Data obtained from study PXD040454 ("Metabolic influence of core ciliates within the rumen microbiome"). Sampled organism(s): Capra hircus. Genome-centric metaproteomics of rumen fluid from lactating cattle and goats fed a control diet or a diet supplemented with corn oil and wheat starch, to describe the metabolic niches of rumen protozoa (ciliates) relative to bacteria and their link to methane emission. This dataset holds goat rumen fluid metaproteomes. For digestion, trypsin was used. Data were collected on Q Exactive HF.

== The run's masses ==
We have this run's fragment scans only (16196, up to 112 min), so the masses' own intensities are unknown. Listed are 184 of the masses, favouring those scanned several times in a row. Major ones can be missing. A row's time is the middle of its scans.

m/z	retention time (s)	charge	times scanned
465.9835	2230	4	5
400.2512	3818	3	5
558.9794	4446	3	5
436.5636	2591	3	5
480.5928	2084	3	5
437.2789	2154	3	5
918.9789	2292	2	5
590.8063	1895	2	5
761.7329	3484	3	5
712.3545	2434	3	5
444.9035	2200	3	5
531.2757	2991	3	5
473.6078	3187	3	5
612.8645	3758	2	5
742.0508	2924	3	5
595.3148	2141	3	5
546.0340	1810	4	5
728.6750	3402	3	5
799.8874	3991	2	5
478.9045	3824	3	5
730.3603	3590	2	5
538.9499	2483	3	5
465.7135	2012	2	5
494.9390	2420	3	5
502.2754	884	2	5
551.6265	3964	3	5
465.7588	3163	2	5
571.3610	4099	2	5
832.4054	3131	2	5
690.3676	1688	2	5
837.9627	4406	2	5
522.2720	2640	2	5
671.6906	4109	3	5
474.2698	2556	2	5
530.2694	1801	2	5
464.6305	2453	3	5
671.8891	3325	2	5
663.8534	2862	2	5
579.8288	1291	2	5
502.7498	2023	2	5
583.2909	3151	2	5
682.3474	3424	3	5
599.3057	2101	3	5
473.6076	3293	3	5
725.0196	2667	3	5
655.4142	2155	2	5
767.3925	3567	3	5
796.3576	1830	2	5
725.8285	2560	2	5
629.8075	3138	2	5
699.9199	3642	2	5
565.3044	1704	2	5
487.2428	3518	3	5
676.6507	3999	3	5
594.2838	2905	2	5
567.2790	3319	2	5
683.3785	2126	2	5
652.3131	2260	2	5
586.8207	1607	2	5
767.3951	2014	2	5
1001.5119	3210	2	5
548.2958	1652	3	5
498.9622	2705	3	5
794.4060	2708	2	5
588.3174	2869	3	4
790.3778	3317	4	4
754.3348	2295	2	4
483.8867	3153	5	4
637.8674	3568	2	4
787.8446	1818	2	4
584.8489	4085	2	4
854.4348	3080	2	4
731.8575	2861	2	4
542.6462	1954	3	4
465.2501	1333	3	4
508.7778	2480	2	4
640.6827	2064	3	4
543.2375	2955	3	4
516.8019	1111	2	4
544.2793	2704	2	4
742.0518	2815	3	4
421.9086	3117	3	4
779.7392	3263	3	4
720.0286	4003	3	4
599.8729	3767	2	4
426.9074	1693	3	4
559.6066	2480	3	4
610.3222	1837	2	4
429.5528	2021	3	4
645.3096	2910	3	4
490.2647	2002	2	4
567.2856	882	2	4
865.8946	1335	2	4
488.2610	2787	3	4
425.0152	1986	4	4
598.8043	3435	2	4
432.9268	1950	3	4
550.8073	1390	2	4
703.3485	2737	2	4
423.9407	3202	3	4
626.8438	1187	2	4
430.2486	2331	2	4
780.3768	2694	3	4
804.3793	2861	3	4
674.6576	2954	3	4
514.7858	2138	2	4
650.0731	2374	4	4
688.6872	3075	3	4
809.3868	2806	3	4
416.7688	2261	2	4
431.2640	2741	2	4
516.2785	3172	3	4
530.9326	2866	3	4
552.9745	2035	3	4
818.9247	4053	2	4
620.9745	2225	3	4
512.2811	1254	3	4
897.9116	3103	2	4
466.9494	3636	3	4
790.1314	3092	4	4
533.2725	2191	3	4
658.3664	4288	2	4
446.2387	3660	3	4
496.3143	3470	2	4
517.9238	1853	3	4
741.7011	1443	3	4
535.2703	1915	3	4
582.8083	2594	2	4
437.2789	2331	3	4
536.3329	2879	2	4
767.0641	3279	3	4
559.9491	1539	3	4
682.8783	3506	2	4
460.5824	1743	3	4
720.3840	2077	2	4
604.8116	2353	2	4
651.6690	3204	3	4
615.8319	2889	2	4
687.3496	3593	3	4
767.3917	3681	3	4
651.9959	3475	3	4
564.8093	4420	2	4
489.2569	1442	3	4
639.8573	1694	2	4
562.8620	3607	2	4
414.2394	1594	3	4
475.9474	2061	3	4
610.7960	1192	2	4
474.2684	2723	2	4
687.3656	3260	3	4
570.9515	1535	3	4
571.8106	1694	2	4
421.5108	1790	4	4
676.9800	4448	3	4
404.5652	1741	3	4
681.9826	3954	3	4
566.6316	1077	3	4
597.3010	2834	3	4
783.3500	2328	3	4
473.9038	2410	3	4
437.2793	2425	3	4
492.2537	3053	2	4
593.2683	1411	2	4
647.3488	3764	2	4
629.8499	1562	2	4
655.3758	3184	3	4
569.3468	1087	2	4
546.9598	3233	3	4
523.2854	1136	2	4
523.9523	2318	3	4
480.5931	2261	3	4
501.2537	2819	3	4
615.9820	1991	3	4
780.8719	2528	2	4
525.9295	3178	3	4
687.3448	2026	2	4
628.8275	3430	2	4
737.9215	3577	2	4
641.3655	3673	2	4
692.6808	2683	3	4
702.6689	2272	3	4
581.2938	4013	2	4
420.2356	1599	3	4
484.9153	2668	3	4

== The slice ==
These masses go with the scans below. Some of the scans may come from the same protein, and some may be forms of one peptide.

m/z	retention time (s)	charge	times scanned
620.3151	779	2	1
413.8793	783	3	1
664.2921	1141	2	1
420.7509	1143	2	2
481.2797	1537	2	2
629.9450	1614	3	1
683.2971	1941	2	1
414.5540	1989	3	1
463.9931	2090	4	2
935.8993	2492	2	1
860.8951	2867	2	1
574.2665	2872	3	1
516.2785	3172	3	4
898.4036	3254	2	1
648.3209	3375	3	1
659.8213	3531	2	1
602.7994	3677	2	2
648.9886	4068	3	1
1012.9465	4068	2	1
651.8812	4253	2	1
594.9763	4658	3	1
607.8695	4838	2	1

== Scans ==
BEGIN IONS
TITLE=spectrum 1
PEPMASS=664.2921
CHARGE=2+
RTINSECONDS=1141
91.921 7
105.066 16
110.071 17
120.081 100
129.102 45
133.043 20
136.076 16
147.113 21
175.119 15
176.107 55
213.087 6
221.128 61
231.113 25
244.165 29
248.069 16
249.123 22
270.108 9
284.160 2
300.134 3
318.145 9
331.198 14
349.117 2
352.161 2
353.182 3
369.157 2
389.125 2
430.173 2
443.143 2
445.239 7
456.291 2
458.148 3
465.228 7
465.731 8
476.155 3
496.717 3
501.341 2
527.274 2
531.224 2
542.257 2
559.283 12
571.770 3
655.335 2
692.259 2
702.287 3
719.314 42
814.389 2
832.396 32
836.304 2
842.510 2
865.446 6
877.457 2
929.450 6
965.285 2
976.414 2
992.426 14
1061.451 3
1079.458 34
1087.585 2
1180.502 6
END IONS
Peptide call: FTSC(cam)LC(cam)NNSPK
Chance of being right: 99%
From: Prolactin-induced protein (LOC102181752, A0A8C2NDA6)
Peak assignments: [(147.113, "y1"), (244.165, "y2"), (331.198, "y3"), (445.239, "y4"), (559.283, "y5"), (719.314, "y6"), (832.396, "y7"), (992.426, "y8"), (496.717, "y8(2+)"), (1079.458, "y9"), (1180.502, "y10"), (249.123, "b2"), (129.102, "y1-18"), (542.257, "y5-17"), (702.287, "y6-17"), (814.389, "y7-18"), (1061.451, "y9-18"), (531.224, "y9-18(2+)"), (231.113, "b2-18"), (318.145, "b3-18"), (221.128, "a2"), (248.069, "SC(cam) internal"), (349.117, "TSC(cam) internal"), (389.125, "C(cam)NN internal"), (476.155, "C(cam)NNS internal"), (120.081, "F immonium"), (133.043, "C(cam) immonium")]

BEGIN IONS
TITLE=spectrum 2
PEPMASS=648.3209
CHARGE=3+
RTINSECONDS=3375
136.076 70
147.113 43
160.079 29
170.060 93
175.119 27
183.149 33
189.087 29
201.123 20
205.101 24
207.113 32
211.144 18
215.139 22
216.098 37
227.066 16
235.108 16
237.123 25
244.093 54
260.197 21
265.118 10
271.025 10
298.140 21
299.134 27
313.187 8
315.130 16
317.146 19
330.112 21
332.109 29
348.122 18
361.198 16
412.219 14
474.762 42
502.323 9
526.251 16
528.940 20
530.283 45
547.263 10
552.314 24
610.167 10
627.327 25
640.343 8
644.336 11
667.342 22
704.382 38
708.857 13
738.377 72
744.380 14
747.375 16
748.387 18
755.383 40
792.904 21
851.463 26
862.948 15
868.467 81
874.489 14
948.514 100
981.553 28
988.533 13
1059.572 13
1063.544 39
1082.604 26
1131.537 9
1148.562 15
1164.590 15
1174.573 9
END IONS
Peptide call: QETPAEIDPSKVTGEWR
Chance of being right: 90%
From: Odorant-binding protein 4 (LOC102186944, A0A452F4D1)
Peak assignments: [(175.119, "y1"), (361.198, "y2"), (547.263, "y4"), (747.375, "y6"), (1059.572, "y9"), (530.283, "y9(2+)"), (1174.573, "y10"), (644.336, "y11(2+)"), (708.857, "y12(2+)"), (744.380, "y13(2+)"), (792.904, "y14(2+)"), (528.940, "y14(3+)")]

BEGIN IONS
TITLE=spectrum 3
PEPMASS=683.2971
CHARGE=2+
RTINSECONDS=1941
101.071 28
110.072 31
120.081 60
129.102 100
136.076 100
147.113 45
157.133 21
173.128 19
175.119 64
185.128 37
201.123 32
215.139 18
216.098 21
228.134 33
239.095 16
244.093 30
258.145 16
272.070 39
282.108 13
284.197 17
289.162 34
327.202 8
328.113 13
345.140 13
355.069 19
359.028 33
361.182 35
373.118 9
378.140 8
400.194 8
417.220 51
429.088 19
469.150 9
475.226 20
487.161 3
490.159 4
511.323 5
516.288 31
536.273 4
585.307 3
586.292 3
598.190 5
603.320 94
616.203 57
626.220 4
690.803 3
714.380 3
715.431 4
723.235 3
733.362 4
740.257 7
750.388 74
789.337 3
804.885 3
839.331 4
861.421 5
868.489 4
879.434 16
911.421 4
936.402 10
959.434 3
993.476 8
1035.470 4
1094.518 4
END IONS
Peptide call: (pyro)-QC(cam)TNEFSVQNR
Chance of being right: 99%
From: Secretoglobin family 1D member (LOC102180194, A0A452EGE3)
Peak assignments: [(175.119, "y1"), (289.162, "y2"), (417.220, "y3"), (516.288, "y4"), (603.320, "y5"), (750.388, "y6"), (879.434, "y7"), (993.476, "y8"), (1094.518, "y9"), (272.070, "b2"), (373.118, "b3"), (487.161, "b4"), (616.203, "b5"), (400.194, "y3-17"), (585.307, "y5-18"), (586.292, "y5-17"), (733.362, "y6-17"), (861.421, "y7-18"), (469.150, "b4-18"), (598.190, "b5-18"), (216.098, "TN internal"), (228.134, "VQ internal"), (244.093, "NE internal"), (345.140, "TNE internal"), (101.071, "Q immonium"), (120.081, "F immonium")]

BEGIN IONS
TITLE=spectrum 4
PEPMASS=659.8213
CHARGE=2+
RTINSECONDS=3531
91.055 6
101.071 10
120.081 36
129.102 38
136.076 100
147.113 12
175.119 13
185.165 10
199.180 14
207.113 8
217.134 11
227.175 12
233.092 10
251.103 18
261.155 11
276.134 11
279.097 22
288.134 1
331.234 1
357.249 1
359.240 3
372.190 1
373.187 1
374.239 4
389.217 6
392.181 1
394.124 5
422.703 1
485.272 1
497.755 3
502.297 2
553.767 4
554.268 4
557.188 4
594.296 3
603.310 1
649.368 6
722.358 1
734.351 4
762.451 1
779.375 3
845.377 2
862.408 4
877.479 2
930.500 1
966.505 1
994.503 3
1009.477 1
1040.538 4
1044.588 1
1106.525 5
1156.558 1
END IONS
Peptide call: YDYDIFQLKN
Chance of being right: 99%
From: VWFC domain-containing protein (A0A8C2QTY3)
Peak assignments: [(261.155, "y2"), (374.239, "y3"), (502.297, "y4"), (649.368, "y5"), (762.451, "y6"), (877.479, "y7"), (1040.538, "y8"), (279.097, "b2"), (557.188, "b4"), (485.272, "y4-17"), (251.103, "a2"), (276.134, "FQ internal"), (389.217, "IFQ internal"), (392.181, "YDI internal"), (394.124, "DYD internal"), (101.071, "Q immonium"), (120.081, "F immonium"), (136.076, "Y immonium")]

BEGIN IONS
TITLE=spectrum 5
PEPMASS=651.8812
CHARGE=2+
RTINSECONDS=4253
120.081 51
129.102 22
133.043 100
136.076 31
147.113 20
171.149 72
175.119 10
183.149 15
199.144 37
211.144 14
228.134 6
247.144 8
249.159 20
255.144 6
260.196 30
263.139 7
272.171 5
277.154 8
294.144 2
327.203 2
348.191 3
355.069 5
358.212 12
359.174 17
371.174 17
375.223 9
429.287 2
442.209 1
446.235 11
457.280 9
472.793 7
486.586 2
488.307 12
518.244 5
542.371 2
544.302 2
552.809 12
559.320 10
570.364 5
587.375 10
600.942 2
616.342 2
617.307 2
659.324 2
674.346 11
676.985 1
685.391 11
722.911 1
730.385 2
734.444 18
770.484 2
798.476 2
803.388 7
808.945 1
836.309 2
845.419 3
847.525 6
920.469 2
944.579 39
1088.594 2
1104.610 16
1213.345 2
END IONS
Peptide call: VVC(cam)PIFVLDLK
Chance of being right: 99%
From: Secretoglobin family 1D member (LOC102180194, A0A452EGE3)
Peak assignments: [(147.113, "y1"), (260.196, "y2"), (375.223, "y3"), (488.307, "y4"), (587.375, "y5"), (734.444, "y6"), (847.525, "y7"), (944.579, "y8"), (472.793, "y8(2+)"), (1104.610, "y9"), (552.809, "y9(2+)"), (199.144, "b2"), (359.174, "b3"), (129.102, "y1-18"), (171.149, "a2"), (183.149, "PI-28 internal"), (211.144, "PI internal"), (247.144, "FV internal"), (358.212, "PIF internal"), (371.174, "C(cam)PI internal"), (457.280, "PIFV internal"), (518.244, "C(cam)PIF internal"), (570.364, "PIFVL internal"), (685.391, "PIFVLD internal"), (120.081, "F immonium"), (133.043, "C(cam) immonium")]

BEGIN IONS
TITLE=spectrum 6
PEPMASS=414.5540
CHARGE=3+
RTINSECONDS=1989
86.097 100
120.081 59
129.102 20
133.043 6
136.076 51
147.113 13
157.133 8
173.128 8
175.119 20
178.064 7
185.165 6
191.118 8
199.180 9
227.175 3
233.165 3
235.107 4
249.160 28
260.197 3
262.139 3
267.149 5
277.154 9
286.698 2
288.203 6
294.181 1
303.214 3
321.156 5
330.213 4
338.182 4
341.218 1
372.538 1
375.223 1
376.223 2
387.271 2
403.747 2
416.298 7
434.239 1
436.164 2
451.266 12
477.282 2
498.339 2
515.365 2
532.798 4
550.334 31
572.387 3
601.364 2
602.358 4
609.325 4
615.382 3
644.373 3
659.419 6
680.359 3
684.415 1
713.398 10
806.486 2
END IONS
Peptide call: C(cam)QFFSGVLKR
Chance of being right: 99%
From: Odorant-binding protein 4 (LOC102186944, A0A452F4D1)
Peak assignments: [(175.119, "y1"), (303.214, "y2"), (416.298, "y3"), (515.365, "y4"), (572.387, "y5"), (286.698, "y5(2+)"), (659.419, "y6"), (330.213, "y6(2+)"), (806.486, "y7"), (403.747, "y7(2+)"), (477.282, "y8(2+)"), (436.164, "b3"), (498.339, "y4-17"), (532.798, "y9-17(2+)"), (133.043, "a1"), (235.107, "FS internal"), (86.097, "L/I immonium"), (120.081, "F immonium")]

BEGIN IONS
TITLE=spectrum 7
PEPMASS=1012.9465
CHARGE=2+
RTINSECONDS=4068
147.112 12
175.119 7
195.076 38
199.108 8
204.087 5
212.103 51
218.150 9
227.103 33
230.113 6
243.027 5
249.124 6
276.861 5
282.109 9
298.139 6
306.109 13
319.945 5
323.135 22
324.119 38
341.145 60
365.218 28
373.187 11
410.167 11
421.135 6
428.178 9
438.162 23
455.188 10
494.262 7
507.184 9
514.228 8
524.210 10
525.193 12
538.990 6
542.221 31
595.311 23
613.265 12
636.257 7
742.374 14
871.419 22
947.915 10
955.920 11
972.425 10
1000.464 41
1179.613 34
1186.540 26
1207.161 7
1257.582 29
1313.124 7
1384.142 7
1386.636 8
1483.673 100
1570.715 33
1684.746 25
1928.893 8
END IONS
Peptide call: NPENSPEAWEEFTEFAK
Chance of being right: 99%
From: Lipocalin/cytosolic fatty-acid binding domain-containing protein (LOC102179294, A0A8C2NVG9)
Peak assignments: [(147.112, "y1"), (218.150, "y2"), (365.218, "y3"), (494.262, "y4"), (595.311, "y5"), (742.374, "y6"), (871.419, "y7"), (1000.464, "y8"), (1186.540, "y9"), (1257.582, "y10"), (1483.673, "y12"), (1570.715, "y13"), (1684.746, "y14"), (955.920, "y16(2+)"), (212.103, "b2"), (341.145, "b3"), (455.188, "b4"), (542.221, "b5"), (195.076, "b2-17"), (323.135, "b3-18"), (324.119, "b3-17"), (438.162, "b4-17"), (524.210, "b5-18"), (525.193, "b5-17"), (514.228, "a5"), (199.108, "PE-28 internal"), (227.103, "PE internal"), (249.124, "FT internal"), (298.139, "PEA internal"), (428.178, "PENS internal"), (613.265, "PEAWE internal")]

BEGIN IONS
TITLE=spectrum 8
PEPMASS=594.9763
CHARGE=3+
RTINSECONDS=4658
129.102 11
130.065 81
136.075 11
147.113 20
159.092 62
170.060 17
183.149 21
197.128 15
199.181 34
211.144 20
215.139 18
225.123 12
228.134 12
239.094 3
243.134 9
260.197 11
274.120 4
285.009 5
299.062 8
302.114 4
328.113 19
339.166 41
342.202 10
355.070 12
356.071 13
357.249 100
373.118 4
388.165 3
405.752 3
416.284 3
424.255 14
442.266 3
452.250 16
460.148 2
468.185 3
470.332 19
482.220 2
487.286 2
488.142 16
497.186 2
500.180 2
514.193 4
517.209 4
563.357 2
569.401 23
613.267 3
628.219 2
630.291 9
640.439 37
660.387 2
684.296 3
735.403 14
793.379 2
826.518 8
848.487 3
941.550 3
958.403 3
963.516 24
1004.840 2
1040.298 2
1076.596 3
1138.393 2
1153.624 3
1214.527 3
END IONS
Peptide call: ELNIC(cam)PDDWAVIPIK
Chance of being right: 99%
From: Prolactin-induced protein (LOC102181752, A0A8C2NDA6)
Peak assignments: [(147.113, "y1"), (260.197, "y2"), (357.249, "y3"), (470.332, "y4"), (569.401, "y5"), (640.439, "y6"), (826.518, "y7"), (941.550, "y8"), (1153.624, "y10"), (243.134, "b2"), (630.291, "b5"), (129.102, "y1-18"), (225.123, "b2-18"), (339.166, "b3-18"), (452.250, "b4-18"), (613.267, "b5-17"), (215.139, "a2"), (183.149, "IP-28 internal"), (211.144, "IP internal"), (228.134, "LN internal"), (274.120, "IC(cam) internal"), (302.114, "DW internal"), (328.113, "PDD internal"), (373.118, "C(cam)PD internal"), (388.165, "NIC(cam) internal"), (488.142, "C(cam)PDD internal"), (514.193, "PDDW internal"), (684.296, "PDDWAV internal"), (159.092, "W immonium")]

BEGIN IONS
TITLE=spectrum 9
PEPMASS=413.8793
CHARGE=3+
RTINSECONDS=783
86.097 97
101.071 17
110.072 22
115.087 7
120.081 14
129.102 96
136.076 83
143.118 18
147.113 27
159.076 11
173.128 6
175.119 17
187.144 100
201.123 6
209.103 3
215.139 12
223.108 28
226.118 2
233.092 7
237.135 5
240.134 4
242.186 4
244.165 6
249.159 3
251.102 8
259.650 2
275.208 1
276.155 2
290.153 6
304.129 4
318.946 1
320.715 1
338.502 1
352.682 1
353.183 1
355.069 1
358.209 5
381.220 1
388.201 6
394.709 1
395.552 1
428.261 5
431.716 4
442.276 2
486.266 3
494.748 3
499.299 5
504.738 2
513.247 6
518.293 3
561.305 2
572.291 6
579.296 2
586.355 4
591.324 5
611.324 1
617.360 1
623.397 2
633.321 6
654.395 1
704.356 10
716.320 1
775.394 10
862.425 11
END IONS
Peptide call: TIYSAADNKEK
Chance of being right: 99%
From: Odorant-binding protein 4 (LOC102186944, A0A452F4D1)
Peak assignments: [(147.113, "y1"), (276.155, "y2"), (518.293, "y4"), (259.650, "y4(2+)"), (633.321, "y5"), (704.356, "y6"), (352.682, "y6(2+)"), (775.394, "y7"), (388.201, "y7(2+)"), (862.425, "y8"), (431.716, "y8(2+)"), (513.247, "y9(2+)"), (215.139, "b2"), (129.102, "y1-18"), (504.738, "y9-17(2+)"), (187.144, "a2"), (159.076, "SA internal"), (223.108, "YS-28 internal"), (233.092, "YS-18 internal"), (251.102, "YS internal"), (86.097, "L/I immonium"), (136.076, "Y immonium")]

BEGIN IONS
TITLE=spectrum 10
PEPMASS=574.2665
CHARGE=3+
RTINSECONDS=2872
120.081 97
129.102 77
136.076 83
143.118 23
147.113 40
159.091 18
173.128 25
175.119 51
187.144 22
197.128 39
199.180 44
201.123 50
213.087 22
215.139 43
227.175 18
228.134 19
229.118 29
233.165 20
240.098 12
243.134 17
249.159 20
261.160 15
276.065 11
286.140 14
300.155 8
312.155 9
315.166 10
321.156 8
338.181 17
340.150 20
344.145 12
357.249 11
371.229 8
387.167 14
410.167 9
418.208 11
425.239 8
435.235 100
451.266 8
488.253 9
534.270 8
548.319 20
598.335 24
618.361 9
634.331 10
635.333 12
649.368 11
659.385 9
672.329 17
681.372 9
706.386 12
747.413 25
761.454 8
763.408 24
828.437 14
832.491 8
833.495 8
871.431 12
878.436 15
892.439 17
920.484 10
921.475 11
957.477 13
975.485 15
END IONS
Peptide call: EIDLDC(cam)PDGGTIPYR
Chance of being right: 99%
From: VWFC domain-containing protein (A0A8C2QTY3)
Peak assignments: [(175.119, "y1"), (338.181, "y2"), (435.235, "y3"), (548.319, "y4"), (649.368, "y5"), (706.386, "y6"), (763.408, "y7"), (878.436, "y8"), (975.485, "y9"), (488.253, "y9(2+)"), (243.134, "b2"), (321.156, "y2-17"), (418.208, "y3-17"), (957.477, "y9-18"), (340.150, "b3-18"), (215.139, "a2"), (344.145, "DLD internal"), (136.076, "Y immonium")]

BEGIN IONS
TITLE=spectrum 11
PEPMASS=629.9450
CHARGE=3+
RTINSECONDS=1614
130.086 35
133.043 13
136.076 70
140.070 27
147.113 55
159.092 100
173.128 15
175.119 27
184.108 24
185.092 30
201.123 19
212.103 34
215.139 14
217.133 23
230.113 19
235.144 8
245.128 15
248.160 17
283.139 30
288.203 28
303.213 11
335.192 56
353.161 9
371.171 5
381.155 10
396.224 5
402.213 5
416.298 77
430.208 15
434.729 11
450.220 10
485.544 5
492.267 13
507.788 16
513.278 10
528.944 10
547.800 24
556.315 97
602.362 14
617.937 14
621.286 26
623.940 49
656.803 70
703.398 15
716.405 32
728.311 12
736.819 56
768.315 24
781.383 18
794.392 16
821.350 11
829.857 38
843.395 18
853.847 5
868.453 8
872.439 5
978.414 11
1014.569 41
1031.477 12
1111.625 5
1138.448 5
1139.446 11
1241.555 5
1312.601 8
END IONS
Peptide call: QTWC(cam)AEEDRVYDSTK
Chance of being right: 99%
From: VWFC domain-containing protein (A0A8C2QTY3)
Peak assignments: [(147.113, "y1"), (248.160, "y2"), (335.192, "y3"), (450.220, "y4"), (868.453, "y7"), (434.729, "y7(2+)"), (1241.555, "y10"), (621.286, "y10(2+)"), (1312.601, "y11"), (656.803, "y11(2+)"), (736.819, "y12(2+)"), (829.857, "y13(2+)"), (230.113, "b2"), (130.086, "y1-17"), (728.311, "y12-17(2+)"), (821.350, "y13-17(2+)"), (212.103, "b2-18"), (768.315, "b12-18(2+)"), (623.940, "parent-18(3+)"), (133.043, "C(cam) immonium"), (136.076, "Y immonium")]
Apparently also in the isolation window: FPGQLNADLRK (2+, m/z 629.85): b2 245.128, y2 303.213, y3 416.298, b4 430.208, y5 602.362, y6 716.405, b8 843.395, y9 1014.569, y10 1111.625

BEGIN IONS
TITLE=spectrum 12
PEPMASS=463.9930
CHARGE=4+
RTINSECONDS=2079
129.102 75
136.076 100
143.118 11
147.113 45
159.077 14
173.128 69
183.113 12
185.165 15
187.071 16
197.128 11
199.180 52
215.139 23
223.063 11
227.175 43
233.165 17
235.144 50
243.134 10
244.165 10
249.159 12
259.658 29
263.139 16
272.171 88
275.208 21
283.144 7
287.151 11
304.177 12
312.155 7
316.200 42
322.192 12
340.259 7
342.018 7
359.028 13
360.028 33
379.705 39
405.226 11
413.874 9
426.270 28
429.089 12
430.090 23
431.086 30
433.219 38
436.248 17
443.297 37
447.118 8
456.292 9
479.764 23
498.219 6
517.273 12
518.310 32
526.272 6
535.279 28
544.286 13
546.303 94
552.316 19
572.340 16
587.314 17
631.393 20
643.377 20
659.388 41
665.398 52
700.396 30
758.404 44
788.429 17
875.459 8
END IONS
Peptide call: no confident match

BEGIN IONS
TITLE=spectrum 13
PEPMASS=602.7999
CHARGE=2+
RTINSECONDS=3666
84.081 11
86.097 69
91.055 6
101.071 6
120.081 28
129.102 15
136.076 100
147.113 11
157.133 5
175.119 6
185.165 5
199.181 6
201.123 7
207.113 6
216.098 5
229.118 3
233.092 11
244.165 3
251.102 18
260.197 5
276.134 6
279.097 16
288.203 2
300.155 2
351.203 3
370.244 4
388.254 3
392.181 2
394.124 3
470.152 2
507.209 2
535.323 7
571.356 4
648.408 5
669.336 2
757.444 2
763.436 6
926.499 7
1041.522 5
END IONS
Against scan 4, the neutral mass is about 114.04 Da lighter. Shared peaks include scan 4's b2. Moved by the same mass: that scan's y2 to 147.113 (y1 here), y3 to 260.197 (y2 here), y4 to 388.254 (y3 here), y5 to 535.323 (y4 here), y6 to 648.408 (y5 here).
Peptide call: YDYDIFQLK
Chance of being right: 99%
From: VWFC domain-containing protein (A0A8C2QTY3)
Peak assignments: [(147.113, "y1"), (260.197, "y2"), (388.254, "y3"), (535.323, "y4"), (648.408, "y5"), (763.436, "y6"), (926.499, "y7"), (1041.522, "y8"), (279.097, "b2"), (129.102, "y1-18"), (370.244, "y3-18"), (251.102, "a2"), (201.123, "DI-28 internal"), (229.118, "DI internal"), (276.134, "FQ internal"), (392.181, "YDI internal"), (394.124, "DYD internal"), (507.209, "DYDI internal"), (84.081, "K-17 immonium"), (86.097, "L/I immonium"), (101.071, "Q immonium"), (120.081, "F immonium"), (136.076, "Y immonium")]

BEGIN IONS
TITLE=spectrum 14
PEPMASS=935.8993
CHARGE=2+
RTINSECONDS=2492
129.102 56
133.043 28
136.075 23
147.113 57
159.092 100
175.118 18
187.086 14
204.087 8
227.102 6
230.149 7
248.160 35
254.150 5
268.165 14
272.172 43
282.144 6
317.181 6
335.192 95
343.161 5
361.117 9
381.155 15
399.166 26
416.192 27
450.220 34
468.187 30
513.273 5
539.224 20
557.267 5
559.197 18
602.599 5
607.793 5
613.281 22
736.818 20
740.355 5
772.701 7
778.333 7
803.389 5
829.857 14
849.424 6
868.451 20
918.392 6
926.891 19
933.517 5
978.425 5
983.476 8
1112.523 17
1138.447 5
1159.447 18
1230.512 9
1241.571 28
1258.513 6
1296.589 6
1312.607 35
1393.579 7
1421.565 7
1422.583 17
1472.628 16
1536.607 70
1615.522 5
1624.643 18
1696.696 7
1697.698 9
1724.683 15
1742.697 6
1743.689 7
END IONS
Compared with scan 11, the neutral mass is about 17.03 Da lighter. Shared peaks include that scan's y2, y3, y4, y7, y10, y11, y12(2+) and y13(2+).
Peptide call: (pyro)-QTWC(cam)AEEDRVYDSTK
Chance of being right: 99%
From: VWFC domain-containing protein (A0A8C2QTY3)
Peak assignments: [(147.113, "y1"), (248.160, "y2"), (335.192, "y3"), (450.220, "y4"), (613.281, "y5"), (868.451, "y7"), (983.476, "y8"), (1112.523, "y9"), (1241.571, "y10"), (1312.607, "y11"), (1472.628, "y12"), (736.818, "y12(2+)"), (829.857, "y13(2+)"), (399.166, "b3"), (559.197, "b4"), (1159.447, "b9"), (1258.513, "b10"), (1421.565, "b11"), (1536.607, "b12"), (1724.683, "b14"), (129.102, "y1-18"), (230.149, "y2-18"), (317.181, "y3-18"), (381.155, "b3-18"), (1230.512, "a10"), (1393.579, "a11"), (1696.696, "a14"), (926.891, "parent-18(2+)"), (361.117, "C(cam)AE internal"), (133.043, "C(cam) immonium"), (136.075, "Y immonium"), (159.092, "W immonium"), (1697.698, "a14+i")]

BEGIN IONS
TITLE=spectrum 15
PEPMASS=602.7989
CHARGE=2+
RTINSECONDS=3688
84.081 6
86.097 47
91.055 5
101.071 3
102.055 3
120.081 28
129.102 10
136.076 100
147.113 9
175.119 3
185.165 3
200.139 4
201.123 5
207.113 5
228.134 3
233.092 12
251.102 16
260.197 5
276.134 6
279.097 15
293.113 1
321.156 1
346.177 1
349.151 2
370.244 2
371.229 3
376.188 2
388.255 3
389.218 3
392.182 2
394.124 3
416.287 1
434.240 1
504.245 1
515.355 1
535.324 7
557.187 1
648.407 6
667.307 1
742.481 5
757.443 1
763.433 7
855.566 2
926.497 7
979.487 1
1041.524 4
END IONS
Same precursor as scan 13 and at about the same time. Recurring here: that scan's y1, y2, y3, y4, y5, y6, y7 and y8.
Peptide call: YDYDIFQLK
Chance of being right: 99%
From: VWFC domain-containing protein (A0A8C2QTY3)
Peak assignments: [(147.113, "y1"), (260.197, "y2"), (388.255, "y3"), (535.324, "y4"), (648.407, "y5"), (763.433, "y6"), (926.497, "y7"), (1041.524, "y8"), (279.097, "b2"), (557.187, "b4"), (129.102, "y1-18"), (370.244, "y3-18"), (371.229, "y3-17"), (251.102, "a2"), (276.134, "FQ internal"), (376.188, "DIF internal"), (389.218, "IFQ internal"), (392.182, "YDI internal"), (394.124, "DYD internal"), (504.245, "DIFQ internal"), (84.081, "K-17 immonium"), (86.097, "L/I immonium"), (101.071, "Q immonium"), (120.081, "F immonium"), (136.076, "Y immonium")]

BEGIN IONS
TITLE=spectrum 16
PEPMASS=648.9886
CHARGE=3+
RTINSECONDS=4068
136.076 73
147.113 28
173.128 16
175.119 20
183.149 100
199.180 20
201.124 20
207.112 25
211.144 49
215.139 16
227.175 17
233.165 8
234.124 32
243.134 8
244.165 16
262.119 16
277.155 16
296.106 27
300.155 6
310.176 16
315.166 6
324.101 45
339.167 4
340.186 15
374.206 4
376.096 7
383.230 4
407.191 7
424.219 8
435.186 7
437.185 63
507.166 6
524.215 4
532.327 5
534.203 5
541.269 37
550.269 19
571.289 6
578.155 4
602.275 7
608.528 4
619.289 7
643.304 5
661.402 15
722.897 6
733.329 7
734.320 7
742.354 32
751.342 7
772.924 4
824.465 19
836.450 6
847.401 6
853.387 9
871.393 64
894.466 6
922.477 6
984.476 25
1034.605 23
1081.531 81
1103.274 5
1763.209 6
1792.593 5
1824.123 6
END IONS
Peptide call: C(cam)YLLSNIPIEGNFNYK
Chance of being right: 99%
From: Prolactin-induced protein (LOC102181752, A0A8C2NDA6)
Peak assignments: [(147.113, "y1"), (310.176, "y2"), (424.219, "y3"), (571.289, "y4"), (742.354, "y6"), (871.393, "y7"), (984.476, "y8"), (1081.531, "y9"), (541.269, "y9(2+)"), (324.101, "b2"), (437.185, "b3"), (550.269, "b4"), (751.342, "b6"), (407.191, "y3-17"), (853.387, "y7-18"), (619.289, "b5-18"), (733.329, "b6-18"), (734.320, "b6-17"), (847.401, "b7-17"), (296.106, "a2"), (173.128, "LS-28 internal"), (183.149, "IP-28 internal"), (199.180, "LL-28 internal"), (201.124, "LS internal"), (211.144, "IP internal"), (215.139, "IE-28 internal"), (227.175, "LL internal"), (234.124, "NF-28 internal"), (243.134, "IE internal"), (262.119, "NF internal"), (277.155, "YL internal"), (300.155, "IEG internal"), (315.166, "LSN internal"), (340.186, "PIE internal"), (136.076, "Y immonium")]

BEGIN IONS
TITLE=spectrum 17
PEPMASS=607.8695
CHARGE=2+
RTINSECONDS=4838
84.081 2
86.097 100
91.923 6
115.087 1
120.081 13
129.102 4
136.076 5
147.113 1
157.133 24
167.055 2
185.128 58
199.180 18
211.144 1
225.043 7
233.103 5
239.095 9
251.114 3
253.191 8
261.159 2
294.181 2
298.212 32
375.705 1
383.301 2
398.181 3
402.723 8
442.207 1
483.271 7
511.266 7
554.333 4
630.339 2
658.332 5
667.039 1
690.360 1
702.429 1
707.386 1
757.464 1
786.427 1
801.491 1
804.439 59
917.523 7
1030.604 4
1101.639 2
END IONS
Peptide call: not identified

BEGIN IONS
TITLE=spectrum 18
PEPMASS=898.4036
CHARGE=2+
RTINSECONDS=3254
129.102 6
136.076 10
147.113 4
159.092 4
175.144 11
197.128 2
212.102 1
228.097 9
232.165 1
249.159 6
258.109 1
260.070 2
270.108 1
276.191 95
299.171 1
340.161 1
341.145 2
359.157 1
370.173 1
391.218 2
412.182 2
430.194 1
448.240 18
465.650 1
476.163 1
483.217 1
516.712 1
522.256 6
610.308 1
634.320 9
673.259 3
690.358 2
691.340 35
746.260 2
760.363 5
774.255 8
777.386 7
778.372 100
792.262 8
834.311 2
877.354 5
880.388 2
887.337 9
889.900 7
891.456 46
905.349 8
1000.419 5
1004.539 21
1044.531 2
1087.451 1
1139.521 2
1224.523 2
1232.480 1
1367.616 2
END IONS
Peptide call: no peptide assigned

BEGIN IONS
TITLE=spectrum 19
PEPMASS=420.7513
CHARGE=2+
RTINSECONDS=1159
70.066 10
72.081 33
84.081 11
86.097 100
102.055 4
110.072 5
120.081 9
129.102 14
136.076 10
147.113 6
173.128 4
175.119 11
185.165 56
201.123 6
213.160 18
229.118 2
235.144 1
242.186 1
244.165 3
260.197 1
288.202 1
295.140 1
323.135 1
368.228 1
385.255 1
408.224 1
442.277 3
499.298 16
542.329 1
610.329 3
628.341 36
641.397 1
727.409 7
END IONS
Peptide call: IVEGGPLR
Chance of being right: 98%
From: Odorant-binding protein 4 (LOC102186944, A0A452F4D1)
Peak assignments: [(175.119, "y1"), (288.202, "y2"), (385.255, "y3"), (442.277, "y4"), (499.298, "y5"), (628.341, "y6"), (727.409, "y7"), (213.160, "b2"), (368.228, "y3-17"), (610.329, "y6-18"), (185.165, "a2"), (201.123, "VE-28 internal"), (229.118, "VE internal"), (70.066, "P immonium"), (72.081, "V immonium"), (86.097, "L/I immonium"), (102.055, "E immonium")]

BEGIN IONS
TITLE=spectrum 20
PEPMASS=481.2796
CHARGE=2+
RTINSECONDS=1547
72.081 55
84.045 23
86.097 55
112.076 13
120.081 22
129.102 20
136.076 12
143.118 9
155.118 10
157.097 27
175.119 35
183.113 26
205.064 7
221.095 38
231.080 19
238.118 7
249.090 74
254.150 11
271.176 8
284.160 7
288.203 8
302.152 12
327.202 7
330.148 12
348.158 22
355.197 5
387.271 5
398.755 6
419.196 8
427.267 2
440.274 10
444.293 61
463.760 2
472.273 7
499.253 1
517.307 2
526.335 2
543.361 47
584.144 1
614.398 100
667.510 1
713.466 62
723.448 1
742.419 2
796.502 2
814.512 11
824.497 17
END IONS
Peptide call: M(ox)SLAVGVIR
Chance of being right: 65%
Next best: M(ox)SLVAGVIR - 10%
The peaks leave doubt about the order of one residue pair.
Peak assignments, taking the likeliest candidate: [(175.119, "y1"), (288.203, "y2"), (387.271, "y3"), (444.293, "y4"), (543.361, "y5"), (614.398, "y6"), (814.512, "y8"), (348.158, "b3"), (419.196, "b4"), (271.176, "y2-17"), (427.267, "y4-17"), (526.335, "y5-17"), (796.502, "y8-18"), (398.755, "y8-18(2+)"), (284.160, "b3-64"), (330.148, "b3-18"), (355.197, "b4-64"), (472.273, "parent-18(2+)"), (129.102, "VG-28 internal"), (157.097, "VG internal"), (327.202, "AVGV internal"), (72.081, "V immonium"), (86.097, "L/I immonium")]

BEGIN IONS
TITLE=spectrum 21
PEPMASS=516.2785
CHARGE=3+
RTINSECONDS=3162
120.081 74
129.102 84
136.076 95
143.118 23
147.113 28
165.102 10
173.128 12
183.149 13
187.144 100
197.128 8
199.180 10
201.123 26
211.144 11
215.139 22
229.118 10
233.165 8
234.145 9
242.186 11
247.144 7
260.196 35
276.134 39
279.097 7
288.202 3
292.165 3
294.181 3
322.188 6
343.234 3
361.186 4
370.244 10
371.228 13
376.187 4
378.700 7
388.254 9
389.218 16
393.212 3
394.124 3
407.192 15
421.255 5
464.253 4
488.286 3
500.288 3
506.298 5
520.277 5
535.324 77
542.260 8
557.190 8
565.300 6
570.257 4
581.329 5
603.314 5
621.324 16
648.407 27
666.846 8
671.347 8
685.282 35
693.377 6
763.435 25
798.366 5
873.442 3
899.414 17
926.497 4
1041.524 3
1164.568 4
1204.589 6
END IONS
Against scan 13, the neutral mass is about 342.23 Da heavier. Shared peaks include scan 13's y1, y2, y3, y4, y5, y6, y7 and y8. Shifted by that mass: scan 13's b2 to 621.324 (b5 here).
Peptide call: TIKYDYDIFQLK
Chance of being right: 99%
From: VWFC domain-containing protein (A0A8C2QTY3)
Peak assignments: [(147.113, "y1"), (260.196, "y2"), (388.254, "y3"), (535.324, "y4"), (648.407, "y5"), (763.435, "y6"), (926.497, "y7"), (1041.524, "y8"), (1204.589, "y9"), (666.846, "y10(2+)"), (215.139, "b2"), (343.234, "b3"), (506.298, "b4"), (621.324, "b5"), (899.414, "b7"), (129.102, "y1-18"), (242.186, "y2-18"), (370.244, "y3-18"), (371.228, "y3-17"), (197.128, "b2-18"), (488.286, "b4-18"), (603.314, "b5-18"), (187.144, "a2"), (201.123, "DI-28 internal"), (229.118, "DI internal"), (276.134, "FQ internal"), (279.097, "YD internal"), (292.165, "KY internal"), (376.187, "DIF internal"), (389.218, "IFQ internal"), (394.124, "DYD internal"), (407.192, "KYD internal"), (520.277, "IKYD internal"), (557.190, "YDYD internal"), (570.257, "KYDY internal"), (120.081, "F immonium"), (136.076, "Y immonium")]

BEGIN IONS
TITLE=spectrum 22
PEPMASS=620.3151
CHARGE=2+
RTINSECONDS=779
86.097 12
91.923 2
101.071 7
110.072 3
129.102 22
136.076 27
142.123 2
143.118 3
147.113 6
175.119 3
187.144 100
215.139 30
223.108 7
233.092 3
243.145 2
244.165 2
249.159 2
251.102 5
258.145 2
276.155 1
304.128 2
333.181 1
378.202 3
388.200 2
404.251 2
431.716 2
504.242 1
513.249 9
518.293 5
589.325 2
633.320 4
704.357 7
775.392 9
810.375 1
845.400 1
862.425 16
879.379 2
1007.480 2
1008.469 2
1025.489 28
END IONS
Same neutral mass as scan 9, in a different charge state and at about the same time. The peaks in common include that scan's y4, y5, y6, y7, y7(2+), y8, y8(2+) and y9(2+).
Peptide call: TIYSAADNKEK
Chance of being right: 99%
From: Odorant-binding protein 4 (LOC102186944, A0A452F4D1)
Peak assignments: [(147.113, "y1"), (276.155, "y2"), (404.251, "y3"), (518.293, "y4"), (633.320, "y5"), (704.357, "y6"), (775.392, "y7"), (388.200, "y7(2+)"), (862.425, "y8"), (431.716, "y8(2+)"), (1025.489, "y9"), (513.249, "y9(2+)"), (215.139, "b2"), (378.202, "b3"), (129.102, "y1-18"), (258.145, "y2-18"), (845.400, "y8-17"), (1007.480, "y9-18"), (1008.469, "y9-17"), (504.242, "y9-18(2+)"), (187.144, "a2"), (223.108, "YS-28 internal"), (233.092, "YS-18 internal"), (243.145, "NK internal"), (251.102, "YS internal"), (86.097, "L/I immonium"), (136.076, "Y immonium")]

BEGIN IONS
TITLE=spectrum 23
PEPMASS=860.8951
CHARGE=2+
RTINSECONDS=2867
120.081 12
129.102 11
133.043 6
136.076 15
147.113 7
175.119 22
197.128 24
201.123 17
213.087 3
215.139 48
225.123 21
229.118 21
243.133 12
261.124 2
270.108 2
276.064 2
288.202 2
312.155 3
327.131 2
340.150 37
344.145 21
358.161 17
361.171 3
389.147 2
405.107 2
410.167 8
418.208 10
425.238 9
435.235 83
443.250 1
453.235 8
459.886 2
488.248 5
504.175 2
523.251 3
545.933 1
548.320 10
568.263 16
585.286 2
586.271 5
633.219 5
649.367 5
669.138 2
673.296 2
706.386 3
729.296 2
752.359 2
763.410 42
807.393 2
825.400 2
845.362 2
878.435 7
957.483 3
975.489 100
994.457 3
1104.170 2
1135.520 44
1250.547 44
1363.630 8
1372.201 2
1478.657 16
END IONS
The same neutral mass as scan 10, in a different charge state and at about the same time. The peaks in common include that scan's y3, y4, y5, y6, y7, y8, y9 and y9(2+).
Peptide call: EIDLDC(cam)PDGGTIPYR
Chance of being right: 99%
From: VWFC domain-containing protein (A0A8C2QTY3)
Peak assignments: [(175.119, "y1"), (435.235, "y3"), (548.320, "y4"), (649.367, "y5"), (706.386, "y6"), (763.410, "y7"), (878.435, "y8"), (975.489, "y9"), (488.248, "y9(2+)"), (1135.520, "y10"), (568.263, "y10(2+)"), (1250.547, "y11"), (1363.630, "y12"), (1478.657, "y13"), (243.133, "b2"), (358.161, "b3"), (586.271, "b5"), (418.208, "y3-17"), (957.483, "y9-18"), (225.123, "b2-18"), (340.150, "b3-18"), (453.235, "b4-18"), (215.139, "a2"), (201.123, "ID-28 internal"), (213.087, "PD internal"), (229.118, "ID internal"), (261.124, "PY internal"), (270.108, "PDG internal"), (276.064, "DC(cam) internal"), (327.131, "PDGG internal"), (344.145, "DLD internal"), (389.147, "LDC(cam) internal"), (504.175, "DLDC(cam) internal"), (133.043, "C(cam) immonium"), (136.076, "Y immonium")]

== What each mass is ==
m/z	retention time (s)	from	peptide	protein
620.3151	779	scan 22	TIYSAADNKEK	Odorant-binding protein 4 (A0A452F4D1)
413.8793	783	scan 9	TIYSAADNKEK	Odorant-binding protein 4 (A0A452F4D1)
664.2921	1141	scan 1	FTSC(cam)LC(cam)NNSPK	Prolactin-induced protein (A0A8C2NDA6)
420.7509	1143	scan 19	IVEGGPLR	Odorant-binding protein 4 (A0A452F4D1)
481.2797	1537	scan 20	M(ox)SLAVGVIR (uncertain)	-
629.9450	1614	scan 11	QTWC(cam)AEEDRVYDSTK	VWFC domain-containing protein (A0A8C2QTY3)
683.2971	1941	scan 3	(pyro)-QC(cam)TNEFSVQNR	Secretoglobin family 1D member (A0A452EGE3)
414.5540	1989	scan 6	C(cam)QFFSGVLKR	Odorant-binding protein 4 (A0A452F4D1)
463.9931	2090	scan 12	unknown	-
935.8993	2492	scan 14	(pyro)-QTWC(cam)AEEDRVYDSTK	VWFC domain-containing protein (A0A8C2QTY3)
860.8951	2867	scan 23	EIDLDC(cam)PDGGTIPYR	VWFC domain-containing protein (A0A8C2QTY3)
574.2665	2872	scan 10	EIDLDC(cam)PDGGTIPYR	VWFC domain-containing protein (A0A8C2QTY3)
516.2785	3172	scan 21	TIKYDYDIFQLK	VWFC domain-containing protein (A0A8C2QTY3)
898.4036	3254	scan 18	unknown	-
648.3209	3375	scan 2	QETPAEIDPSKVTGEWR	Odorant-binding protein 4 (A0A452F4D1)
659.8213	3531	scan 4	YDYDIFQLKN	VWFC domain-containing protein (A0A8C2QTY3)
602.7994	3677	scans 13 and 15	YDYDIFQLK	VWFC domain-containing protein (A0A8C2QTY3)
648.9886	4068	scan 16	C(cam)YLLSNIPIEGNFNYK	Prolactin-induced protein (A0A8C2NDA6)
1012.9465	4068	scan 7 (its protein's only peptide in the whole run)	NPENSPEAWEEFTEFAK	Lipocalin/cytosolic fatty-acid binding domain-containing protein (A0A8C2NVG9) (rests on one peptide)
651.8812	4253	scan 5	VVC(cam)PIFVLDLK	Secretoglobin family 1D member (A0A452EGE3)
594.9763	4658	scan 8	ELNIC(cam)PDDWAVIPIK	Prolactin-induced protein (A0A8C2NDA6)
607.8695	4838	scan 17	unknown	-

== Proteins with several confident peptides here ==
- Scans 1, 8 and 16: 3 peptides of Prolactin-induced protein (LOC102181752, A0A8C2NDA6). These scans cover residues 79-105 and 128-142 of its 153 residues.
- Scans 2, 6, 9, 19 and 22: 4 peptides of Odorant-binding protein 4 (LOC102186944, A0A452F4D1). These scans cover residues 17-52 and 79-88 of its 172 residues.
- Scans 3 and 5: 2 peptides of Secretoglobin family 1D member (LOC102180194, A0A452EGE3). These scans cover residues 22-32 and 64-74 of its 101 residues.
- Scans 4, 10, 11, 13, 14, 15, 21 and 23: 5 peptides of VWFC domain-containing protein (A0A8C2QTY3). These scans cover residues 417-431, 470-482 and 496-510 of its 532 residues.